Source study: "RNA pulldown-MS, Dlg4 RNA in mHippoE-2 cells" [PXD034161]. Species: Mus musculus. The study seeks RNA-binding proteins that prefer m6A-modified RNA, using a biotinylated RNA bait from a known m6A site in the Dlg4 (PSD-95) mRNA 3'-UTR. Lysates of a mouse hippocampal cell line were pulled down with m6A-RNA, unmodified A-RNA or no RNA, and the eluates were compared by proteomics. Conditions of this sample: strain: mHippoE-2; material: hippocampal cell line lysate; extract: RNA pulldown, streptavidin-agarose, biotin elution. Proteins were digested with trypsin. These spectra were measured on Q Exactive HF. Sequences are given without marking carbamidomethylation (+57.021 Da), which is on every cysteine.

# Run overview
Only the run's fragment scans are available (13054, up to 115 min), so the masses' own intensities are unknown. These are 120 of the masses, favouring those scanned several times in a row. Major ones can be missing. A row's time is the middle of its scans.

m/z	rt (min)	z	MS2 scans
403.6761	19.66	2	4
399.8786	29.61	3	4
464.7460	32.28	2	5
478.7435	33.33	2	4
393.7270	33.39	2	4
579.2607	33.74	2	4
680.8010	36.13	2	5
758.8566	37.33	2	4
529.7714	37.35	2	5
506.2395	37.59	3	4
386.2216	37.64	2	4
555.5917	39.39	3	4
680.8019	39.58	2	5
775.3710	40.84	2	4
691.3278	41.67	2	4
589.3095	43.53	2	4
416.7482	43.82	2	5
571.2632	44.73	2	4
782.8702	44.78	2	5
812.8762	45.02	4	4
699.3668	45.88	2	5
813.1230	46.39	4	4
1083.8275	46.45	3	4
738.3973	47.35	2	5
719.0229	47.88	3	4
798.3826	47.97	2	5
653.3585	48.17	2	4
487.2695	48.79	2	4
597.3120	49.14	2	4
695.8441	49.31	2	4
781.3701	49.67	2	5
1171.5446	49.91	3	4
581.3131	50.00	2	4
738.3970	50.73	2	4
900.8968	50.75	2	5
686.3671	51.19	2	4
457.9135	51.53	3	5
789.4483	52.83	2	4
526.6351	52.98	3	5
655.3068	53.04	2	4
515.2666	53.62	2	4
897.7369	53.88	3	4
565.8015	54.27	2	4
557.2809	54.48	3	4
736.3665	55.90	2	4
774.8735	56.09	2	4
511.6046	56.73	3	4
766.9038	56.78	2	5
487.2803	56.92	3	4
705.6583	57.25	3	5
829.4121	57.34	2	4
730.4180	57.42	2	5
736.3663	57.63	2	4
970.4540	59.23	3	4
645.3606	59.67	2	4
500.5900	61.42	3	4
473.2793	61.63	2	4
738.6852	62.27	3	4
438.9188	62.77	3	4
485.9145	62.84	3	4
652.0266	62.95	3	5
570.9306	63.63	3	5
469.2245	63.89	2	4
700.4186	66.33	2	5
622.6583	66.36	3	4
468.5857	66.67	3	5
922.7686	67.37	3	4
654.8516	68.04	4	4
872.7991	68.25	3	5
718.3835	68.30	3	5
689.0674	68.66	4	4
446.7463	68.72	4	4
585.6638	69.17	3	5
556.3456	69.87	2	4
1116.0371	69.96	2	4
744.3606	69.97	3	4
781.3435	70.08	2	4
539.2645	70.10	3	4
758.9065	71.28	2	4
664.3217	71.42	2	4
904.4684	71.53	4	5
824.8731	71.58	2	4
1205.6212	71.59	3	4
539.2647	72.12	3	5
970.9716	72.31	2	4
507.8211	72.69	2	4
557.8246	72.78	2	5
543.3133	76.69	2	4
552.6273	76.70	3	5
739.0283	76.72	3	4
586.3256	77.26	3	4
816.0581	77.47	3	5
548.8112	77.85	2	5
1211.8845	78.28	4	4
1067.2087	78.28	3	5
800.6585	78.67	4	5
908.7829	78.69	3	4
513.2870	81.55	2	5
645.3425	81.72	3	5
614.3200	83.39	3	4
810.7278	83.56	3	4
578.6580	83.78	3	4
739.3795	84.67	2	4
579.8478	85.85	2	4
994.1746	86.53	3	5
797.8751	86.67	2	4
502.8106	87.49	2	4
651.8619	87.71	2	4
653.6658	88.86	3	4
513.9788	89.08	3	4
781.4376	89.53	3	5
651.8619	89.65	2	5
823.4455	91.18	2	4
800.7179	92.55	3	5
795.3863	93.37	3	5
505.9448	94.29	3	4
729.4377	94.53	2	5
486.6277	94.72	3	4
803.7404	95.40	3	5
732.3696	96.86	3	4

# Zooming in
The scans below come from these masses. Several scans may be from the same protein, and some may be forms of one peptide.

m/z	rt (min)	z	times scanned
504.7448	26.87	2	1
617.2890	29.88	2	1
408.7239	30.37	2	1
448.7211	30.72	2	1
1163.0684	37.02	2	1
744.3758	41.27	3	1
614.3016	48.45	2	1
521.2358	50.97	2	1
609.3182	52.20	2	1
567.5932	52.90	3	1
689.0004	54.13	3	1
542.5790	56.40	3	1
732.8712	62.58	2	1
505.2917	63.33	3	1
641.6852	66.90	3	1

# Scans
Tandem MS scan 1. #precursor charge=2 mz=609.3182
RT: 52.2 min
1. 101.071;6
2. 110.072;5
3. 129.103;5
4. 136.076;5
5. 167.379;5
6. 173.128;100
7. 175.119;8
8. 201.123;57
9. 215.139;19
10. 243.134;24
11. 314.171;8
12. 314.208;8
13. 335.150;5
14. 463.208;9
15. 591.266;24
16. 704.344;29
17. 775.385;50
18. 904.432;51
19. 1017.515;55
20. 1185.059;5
Annotated peaks:
mz,ion
173.128,a2+
201.123,b2+
1017.515,y8+
904.432,y7+
775.385,y6+
704.344,y5+
243.134,int. LE
591.266,y4+
215.139,int. LE-CO
463.208,y3+
314.208,b3+
175.119,y1+
314.171,int. LEA
101.071,immonium Q
335.150,y2+
Rank 1: TVLEALQQCR
Estimated confidence: almost certain
Could also be: none
Protein: Endonuclease 8-like 1 (Neil1, Q8K4Q6)

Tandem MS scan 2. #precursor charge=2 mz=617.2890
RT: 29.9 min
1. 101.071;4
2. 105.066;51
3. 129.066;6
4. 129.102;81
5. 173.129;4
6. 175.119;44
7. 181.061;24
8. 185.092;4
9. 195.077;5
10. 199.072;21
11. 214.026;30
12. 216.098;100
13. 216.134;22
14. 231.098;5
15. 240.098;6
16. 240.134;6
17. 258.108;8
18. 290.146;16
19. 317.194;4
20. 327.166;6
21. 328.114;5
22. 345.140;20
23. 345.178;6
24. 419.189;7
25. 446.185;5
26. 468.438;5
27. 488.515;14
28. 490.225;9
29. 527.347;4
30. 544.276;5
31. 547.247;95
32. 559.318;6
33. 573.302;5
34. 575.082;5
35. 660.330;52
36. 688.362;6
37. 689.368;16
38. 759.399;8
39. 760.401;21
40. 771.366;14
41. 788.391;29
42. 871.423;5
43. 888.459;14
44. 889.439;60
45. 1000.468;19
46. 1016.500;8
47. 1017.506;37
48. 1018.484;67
Annotated peaks:
mz,ion
216.098,b2+
547.247,y5+
1018.484,y9+
889.439,y8+
660.330,y6+
175.119,y1+
788.391,y7+
199.072,b2-NH3+
345.140,b3+
1000.468,y9-H2O+
290.146,y2+
771.366,y7-NH3+
490.225,y4+
258.108,int. QE
419.189,y3+
129.066,int. GA
240.098,int. QE-H2O
446.185,b4+
231.098,int. ET
328.114,b3-NH3+
871.423,y8-H2O+
101.071,immonium Q
Rank 1: SQETQLGAEDR
Estimated confidence: almost certain
Could also be: none
Protein: Endonuclease 8-like 1 (Neil1, Q8K4Q6)
Probable co-eluting peptide: SKEQAELEAAR/2 at m/z 616.32, with b2+ 216.134, y3+ 317.194, b3+ 345.178, b5+ 544.276, y5+ 559.318, y6+ 688.362, y7+ 759.399, y9+ 1016.500

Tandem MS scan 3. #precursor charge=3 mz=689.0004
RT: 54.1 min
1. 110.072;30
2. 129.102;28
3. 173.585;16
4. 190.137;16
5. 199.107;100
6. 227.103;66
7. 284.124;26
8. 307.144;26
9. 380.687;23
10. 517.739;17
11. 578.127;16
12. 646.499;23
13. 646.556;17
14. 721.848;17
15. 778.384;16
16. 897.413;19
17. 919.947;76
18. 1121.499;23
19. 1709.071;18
Annotated peaks:
mz,ion
199.107,a2+
919.947,y16++
227.103,b2+
110.072,immonium H
129.102,y1-H2O+
307.144,y2+
284.124,b3+
380.687,b7++
1121.499,y9+
897.413,y7+
517.739,y8++
721.848,y12++
778.384,y13++
Rank 1: PEGPELHLASHFVNETCK
Estimated confidence: almost certain
Could also be: none
Protein: Endonuclease 8-like 1 (Neil1, Q8K4Q6)

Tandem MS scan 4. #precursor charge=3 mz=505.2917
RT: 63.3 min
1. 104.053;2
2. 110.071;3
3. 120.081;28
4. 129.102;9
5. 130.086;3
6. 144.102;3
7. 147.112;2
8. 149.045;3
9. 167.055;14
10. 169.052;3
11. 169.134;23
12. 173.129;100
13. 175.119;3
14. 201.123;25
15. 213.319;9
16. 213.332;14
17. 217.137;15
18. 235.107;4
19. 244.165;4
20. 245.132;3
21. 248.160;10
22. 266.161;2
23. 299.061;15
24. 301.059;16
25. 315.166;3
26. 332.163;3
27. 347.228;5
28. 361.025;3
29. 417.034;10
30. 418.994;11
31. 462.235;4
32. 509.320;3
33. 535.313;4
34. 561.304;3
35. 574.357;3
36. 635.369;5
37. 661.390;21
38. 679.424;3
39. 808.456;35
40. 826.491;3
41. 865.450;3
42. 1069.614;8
Annotated peaks:
mz,ion
120.081,immonium F
217.137,a2+
129.102,y1-H2O+
1069.614,y10+
635.369,y12++
244.165,y2+
535.313,y10++
332.163,b3+
509.320,y4+
826.491,y7+
245.132,b2+
679.424,y6+
110.071,immonium H
130.086,y1-NH3+
104.053,immonium M
147.112,y1+
Rank 1: LMSLSGVFAVHKPK
Estimated confidence: almost certain
Could also be: none
Protein: Pseudouridylate synthase TRUB1 (Trub1, Q8C0D0)

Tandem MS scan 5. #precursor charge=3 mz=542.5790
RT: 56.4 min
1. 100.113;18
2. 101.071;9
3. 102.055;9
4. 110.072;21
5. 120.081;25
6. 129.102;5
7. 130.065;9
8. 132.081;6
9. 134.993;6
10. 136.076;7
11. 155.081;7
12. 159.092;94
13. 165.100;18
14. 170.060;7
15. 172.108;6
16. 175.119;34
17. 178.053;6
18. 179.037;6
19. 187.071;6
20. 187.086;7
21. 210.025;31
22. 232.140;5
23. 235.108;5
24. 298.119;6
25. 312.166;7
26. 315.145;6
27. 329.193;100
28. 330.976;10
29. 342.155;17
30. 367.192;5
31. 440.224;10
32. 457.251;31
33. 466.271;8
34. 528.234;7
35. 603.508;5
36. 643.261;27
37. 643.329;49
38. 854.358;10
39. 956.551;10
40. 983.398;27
Annotated peaks:
mz,ion
329.193,y3+
159.092,immonium W
643.329,y5+
175.119,y1+
457.251,y4+
983.398,b9+
643.261,b5+
120.081,immonium F
110.072,immonium H
165.100,y3++
342.155,b3+
440.224,y4-NH3+
854.358,b8+
101.071,immonium Q
102.055,immonium E
528.234,b4+
155.081,int. PG
312.166,y3-NH3+
187.086,b2-H2O+
315.145,int. WQ
187.071,int. GE
232.140,y2+
Rank 1: FGHWDPGGEWQPGR
Estimated confidence: almost certain
Could also be: none
Protein: Endonuclease 8-like 1 (Neil1, Q8K4Q6)

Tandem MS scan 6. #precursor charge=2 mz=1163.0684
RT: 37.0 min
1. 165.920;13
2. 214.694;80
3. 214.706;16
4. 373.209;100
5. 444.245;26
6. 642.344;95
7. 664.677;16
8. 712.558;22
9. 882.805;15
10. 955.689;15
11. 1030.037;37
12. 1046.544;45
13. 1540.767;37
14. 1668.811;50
Annotated peaks:
mz,ion
373.209,y3+
642.344,y6+
1668.811,y16+
1540.767,y14+
444.245,y4+
Rank 1: IAQQSEGAGLQQNQETPTAPEK
Estimated confidence: about even
Could also be: none
Protein: Endonuclease 8-like 1 (Neil1, Q8K4Q6), if the peptide is right

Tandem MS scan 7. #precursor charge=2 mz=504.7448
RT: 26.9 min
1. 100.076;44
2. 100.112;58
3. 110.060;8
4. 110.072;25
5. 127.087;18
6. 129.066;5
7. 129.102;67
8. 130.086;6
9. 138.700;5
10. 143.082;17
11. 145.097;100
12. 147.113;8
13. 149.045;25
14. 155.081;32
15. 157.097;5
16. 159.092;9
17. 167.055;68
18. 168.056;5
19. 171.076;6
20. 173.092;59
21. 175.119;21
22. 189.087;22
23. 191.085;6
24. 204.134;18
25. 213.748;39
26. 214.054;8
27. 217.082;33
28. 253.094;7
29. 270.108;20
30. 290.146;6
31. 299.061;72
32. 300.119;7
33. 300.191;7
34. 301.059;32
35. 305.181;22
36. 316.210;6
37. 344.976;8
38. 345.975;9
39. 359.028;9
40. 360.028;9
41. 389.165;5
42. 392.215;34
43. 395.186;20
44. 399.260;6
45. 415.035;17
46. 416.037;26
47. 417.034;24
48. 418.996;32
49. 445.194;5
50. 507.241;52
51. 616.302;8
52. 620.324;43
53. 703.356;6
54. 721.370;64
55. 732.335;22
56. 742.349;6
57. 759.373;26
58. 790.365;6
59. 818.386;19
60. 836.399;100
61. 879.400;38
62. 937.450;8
Annotated peaks:
mz,ion
145.097,a2+
836.399,y8+
129.102,y1-H2O+
721.370,y7+
173.092,b2+
507.241,y5+
620.324,y6+
392.215,y4+
155.081,b2-H2O+
305.181,y3+
270.108,b3-H2O+
818.386,y8-H2O+
204.134,y2+
147.113,y1+
937.450,y9+
130.086,y1-NH3+
703.356,y7-H2O+
389.165,b4+
445.194,int. DTLD
Rank 1: ATDTLDSTGK
Estimated confidence: almost certain
Could also be: none
Protein: Pseudouridylate synthase TRUB1 (Trub1, Q8C0D0)

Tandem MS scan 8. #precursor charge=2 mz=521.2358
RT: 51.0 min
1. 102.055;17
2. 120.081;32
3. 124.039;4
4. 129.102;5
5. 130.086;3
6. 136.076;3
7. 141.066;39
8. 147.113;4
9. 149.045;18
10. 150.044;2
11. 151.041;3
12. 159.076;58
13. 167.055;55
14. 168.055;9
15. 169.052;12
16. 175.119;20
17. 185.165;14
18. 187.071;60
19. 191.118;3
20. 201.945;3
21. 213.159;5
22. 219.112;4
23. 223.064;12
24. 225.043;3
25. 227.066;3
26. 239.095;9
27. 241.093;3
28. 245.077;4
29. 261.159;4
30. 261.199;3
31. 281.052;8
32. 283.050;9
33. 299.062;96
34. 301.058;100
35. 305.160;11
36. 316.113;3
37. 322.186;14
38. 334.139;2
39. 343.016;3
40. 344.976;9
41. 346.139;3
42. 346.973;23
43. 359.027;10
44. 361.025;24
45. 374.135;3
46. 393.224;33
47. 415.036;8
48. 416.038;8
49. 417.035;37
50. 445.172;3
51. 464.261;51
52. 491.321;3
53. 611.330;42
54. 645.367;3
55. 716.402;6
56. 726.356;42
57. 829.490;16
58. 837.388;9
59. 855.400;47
Annotated peaks:
mz,ion
187.071,b2+
159.076,a2+
464.261,y4+
855.400,y7+
611.330,y5+
726.356,y6+
393.224,y3+
120.081,immonium F
175.119,y1+
102.055,immonium E
322.186,y2+
305.160,y2-NH3+
837.388,y7-H2O+
219.112,int. FA
245.077,int. ED
227.066,int. ED-H2O
316.113,b3+
191.118,int. FA-CO
334.139,int. DFA
Rank 1: GEEDFAAFR
Estimated confidence: almost certain
Could also be: none
Protein: Endonuclease 8-like 1 (Neil1, Q8K4Q6)

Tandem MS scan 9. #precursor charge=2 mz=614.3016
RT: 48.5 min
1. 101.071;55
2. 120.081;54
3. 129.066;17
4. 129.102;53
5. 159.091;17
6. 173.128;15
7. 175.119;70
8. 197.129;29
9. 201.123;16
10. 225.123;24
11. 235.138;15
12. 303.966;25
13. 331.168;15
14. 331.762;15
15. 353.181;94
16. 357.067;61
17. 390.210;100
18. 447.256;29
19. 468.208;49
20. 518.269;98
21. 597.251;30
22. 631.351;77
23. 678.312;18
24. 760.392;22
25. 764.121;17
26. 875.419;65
Annotated peaks:
mz,ion
390.210,y3+
518.269,y4+
353.181,b3+
631.351,y5+
175.119,y1+
875.419,y7+
101.071,immonium Q
468.208,b4+
597.251,b5+
197.129,a2+
225.123,b2+
760.392,y6+
Rank 1: (pyro)-QLQDELQSQR
Estimated confidence: almost certain
Could also be: none
Protein: Ankycorbin (Rai14, Q9EP71)

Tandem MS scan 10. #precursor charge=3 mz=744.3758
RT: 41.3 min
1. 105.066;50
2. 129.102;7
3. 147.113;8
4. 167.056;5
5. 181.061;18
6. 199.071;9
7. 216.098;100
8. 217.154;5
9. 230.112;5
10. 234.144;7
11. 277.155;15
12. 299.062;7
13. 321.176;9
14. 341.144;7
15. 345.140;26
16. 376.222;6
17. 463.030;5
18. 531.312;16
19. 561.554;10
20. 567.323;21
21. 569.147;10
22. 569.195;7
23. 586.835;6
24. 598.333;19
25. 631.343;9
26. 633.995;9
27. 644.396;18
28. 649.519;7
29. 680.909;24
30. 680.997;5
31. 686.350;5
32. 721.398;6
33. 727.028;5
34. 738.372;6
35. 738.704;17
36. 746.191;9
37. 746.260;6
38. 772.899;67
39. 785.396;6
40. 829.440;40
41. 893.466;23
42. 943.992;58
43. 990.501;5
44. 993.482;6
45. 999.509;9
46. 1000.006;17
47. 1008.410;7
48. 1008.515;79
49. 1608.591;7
Annotated peaks:
mz,ion
216.098,b2+
1008.515,y18++
772.899,y14++
943.992,y17++
829.440,y15++
345.140,b3+
893.466,y16++
644.396,y6+
1000.006,y18-NH3++
738.704,p-NH3+++
531.312,y5+
199.071,b2-NH3+
321.176,y3+
147.113,y1+
234.144,y2+
129.102,y1-H2O+
586.835,y10++
738.372,p-H2O+++
230.112,int. TQ
Rank 1: SQETQLGAEDRKEDLPLSSK
Estimated confidence: almost certain
Could also be: none
Protein: Endonuclease 8-like 1 (Neil1, Q8K4Q6)

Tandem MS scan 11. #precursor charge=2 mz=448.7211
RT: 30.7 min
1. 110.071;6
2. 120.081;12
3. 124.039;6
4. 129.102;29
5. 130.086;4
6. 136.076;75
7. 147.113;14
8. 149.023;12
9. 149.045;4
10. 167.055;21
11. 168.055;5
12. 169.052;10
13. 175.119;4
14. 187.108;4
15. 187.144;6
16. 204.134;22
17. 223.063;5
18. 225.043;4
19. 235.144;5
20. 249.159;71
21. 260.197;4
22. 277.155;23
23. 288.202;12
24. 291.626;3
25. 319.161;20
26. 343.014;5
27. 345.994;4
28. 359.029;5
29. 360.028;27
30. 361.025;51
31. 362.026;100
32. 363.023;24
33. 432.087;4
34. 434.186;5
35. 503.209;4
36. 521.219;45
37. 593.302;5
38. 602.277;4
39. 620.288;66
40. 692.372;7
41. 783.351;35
Annotated peaks: none made
Rank 1: unidentified

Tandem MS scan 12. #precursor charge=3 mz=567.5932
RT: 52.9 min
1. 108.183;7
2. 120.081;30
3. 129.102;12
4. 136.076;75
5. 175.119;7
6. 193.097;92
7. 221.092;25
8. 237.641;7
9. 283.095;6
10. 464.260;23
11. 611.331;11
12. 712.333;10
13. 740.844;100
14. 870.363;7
Against scan 8, this peptide measures about 659.30 Da heavier. The peaks in common include scan 8's y1+, y4+ and y5+.
Annotated peaks:
mz,ion
740.844,y13++
193.097,a2+
136.076,immonium Y
120.081,immonium F
221.092,b2+
464.260,y4+
611.331,y5+
712.333,y12++
175.119,y1+
Rank 1: GYGPERGEEDFAAFR
Estimated confidence: highly likely
Could also be: none
Protein: Endonuclease 8-like 1 (Neil1, Q8K4Q6)

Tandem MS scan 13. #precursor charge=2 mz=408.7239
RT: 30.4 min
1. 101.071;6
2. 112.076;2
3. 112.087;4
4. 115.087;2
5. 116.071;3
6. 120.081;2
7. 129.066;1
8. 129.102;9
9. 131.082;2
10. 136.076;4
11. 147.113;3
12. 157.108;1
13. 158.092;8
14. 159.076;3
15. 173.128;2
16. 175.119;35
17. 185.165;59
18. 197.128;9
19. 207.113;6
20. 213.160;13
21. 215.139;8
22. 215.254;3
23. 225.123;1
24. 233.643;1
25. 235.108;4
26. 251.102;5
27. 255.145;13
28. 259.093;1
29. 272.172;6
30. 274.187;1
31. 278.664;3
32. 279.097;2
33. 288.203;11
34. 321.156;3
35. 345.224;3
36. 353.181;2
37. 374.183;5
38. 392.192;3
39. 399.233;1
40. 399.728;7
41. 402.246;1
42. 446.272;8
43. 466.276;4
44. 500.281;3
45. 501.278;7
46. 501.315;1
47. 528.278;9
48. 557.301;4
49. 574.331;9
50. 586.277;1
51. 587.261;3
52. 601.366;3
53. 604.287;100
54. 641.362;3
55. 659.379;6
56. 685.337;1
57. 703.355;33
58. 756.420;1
Annotated peaks:
mz,ion
604.287,y6+
185.165,a2+
175.119,y1+
703.355,y7+
213.160,b2+
197.128,int. VP
158.092,y1-NH3+
112.087,immonium R-NH3
587.261,y6-NH3+
157.108,y1-H2O+
586.277,y6-H2O+
Rank 1: LVPSMGGR
Estimated confidence: highly likely
Could also be: none
Protein: Non-homologous end joining factor IFFO1 (Iffo1, Q8BXL9)

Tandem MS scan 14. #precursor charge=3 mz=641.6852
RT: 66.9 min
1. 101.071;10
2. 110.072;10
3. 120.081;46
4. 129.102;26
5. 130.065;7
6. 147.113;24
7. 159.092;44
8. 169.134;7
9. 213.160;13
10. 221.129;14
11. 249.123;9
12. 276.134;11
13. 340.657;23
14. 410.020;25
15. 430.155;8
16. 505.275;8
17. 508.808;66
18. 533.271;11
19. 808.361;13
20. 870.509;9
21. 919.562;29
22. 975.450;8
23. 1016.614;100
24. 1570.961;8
Annotated peaks:
mz,ion
1016.614,y9+
508.808,y9++
120.081,immonium F
919.562,y8+
129.102,y1-H2O+
147.113,y1+
221.129,a2+
808.361,b7+
533.271,b5+
101.071,immonium Q
249.123,b2+
505.275,a5+
Rank 1: FTGNIM(ox)QVPPLYSALKK
Estimated confidence: highly likely
Could also be: none
Protein: Pseudouridylate synthase TRUB1 (Trub1, Q8C0D0)

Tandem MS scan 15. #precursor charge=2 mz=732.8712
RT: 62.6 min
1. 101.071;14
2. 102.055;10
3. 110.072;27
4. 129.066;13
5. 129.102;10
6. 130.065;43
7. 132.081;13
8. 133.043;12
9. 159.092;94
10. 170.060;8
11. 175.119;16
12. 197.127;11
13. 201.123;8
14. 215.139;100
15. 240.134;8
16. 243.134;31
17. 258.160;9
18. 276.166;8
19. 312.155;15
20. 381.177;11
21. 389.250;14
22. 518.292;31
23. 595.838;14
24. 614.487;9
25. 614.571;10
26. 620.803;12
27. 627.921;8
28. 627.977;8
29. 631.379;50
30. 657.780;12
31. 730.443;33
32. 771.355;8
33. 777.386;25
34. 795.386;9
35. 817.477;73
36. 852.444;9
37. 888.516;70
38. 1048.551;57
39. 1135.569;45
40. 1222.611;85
Annotated peaks:
mz,ion
215.139,a2+
1222.611,y11+
817.477,y7+
888.516,y8+
1048.551,y9+
631.379,y5+
1135.569,y10+
730.443,y6+
243.134,b2+
518.292,y4+
175.119,y1+
312.155,b3-H2O+
389.250,y3+
133.043,immonium C(cam)
102.055,a1+
258.160,y2-H2O+
276.166,y2+
201.123,int. LS
Rank 1: ELSSCASVLELTR
Estimated confidence: almost certain
Could also be: none
Protein: Pseudouridylate synthase TRUB1 (Trub1, Q8C0D0)

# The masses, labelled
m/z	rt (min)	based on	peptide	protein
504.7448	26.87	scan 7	ATDTLDSTGK	Trub1
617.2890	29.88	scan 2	SQETQLGAEDR	Neil1
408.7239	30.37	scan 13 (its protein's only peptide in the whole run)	LVPSMGGR	Iffo1 (rests on one peptide)
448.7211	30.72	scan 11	no label	-
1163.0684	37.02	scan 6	IAQQSEGAGLQQNQETPTAPEK (uncertain)	Neil1, if the peptide is right
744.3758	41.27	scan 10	SQETQLGAEDRKEDLPLSSK	Neil1
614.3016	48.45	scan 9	(pyro)-QLQDELQSQR	Rai14
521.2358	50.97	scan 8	GEEDFAAFR	Neil1
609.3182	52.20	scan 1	TVLEALQQCR	Neil1
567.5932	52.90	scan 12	GYGPERGEEDFAAFR	Neil1
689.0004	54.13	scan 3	PEGPELHLASHFVNETCK	Neil1
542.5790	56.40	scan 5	FGHWDPGGEWQPGR	Neil1
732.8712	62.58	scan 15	ELSSCASVLELTR	Trub1
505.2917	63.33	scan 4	LMSLSGVFAVHKPK	Trub1
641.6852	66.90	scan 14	FTGNIM(ox)QVPPLYSALKK	Trub1

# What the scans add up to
- Scans 1, 2, 3, 5, 8, 10 and 12: 7 peptides of Endonuclease 8-like 1 (Neil1, Q8K4Q6). These scans cover residues 2-19, 120-133, 196-205, 243-257 and 300-319 of its 389 residues. Scan 6 may belong here too.
- Scans 4, 7, 14 and 15: 4 peptides of Pseudouridylate synthase TRUB1 (Trub1, Q8C0D0). These scans cover residues 53-66, 146-155, 177-193 and 253-265 of its 338 residues.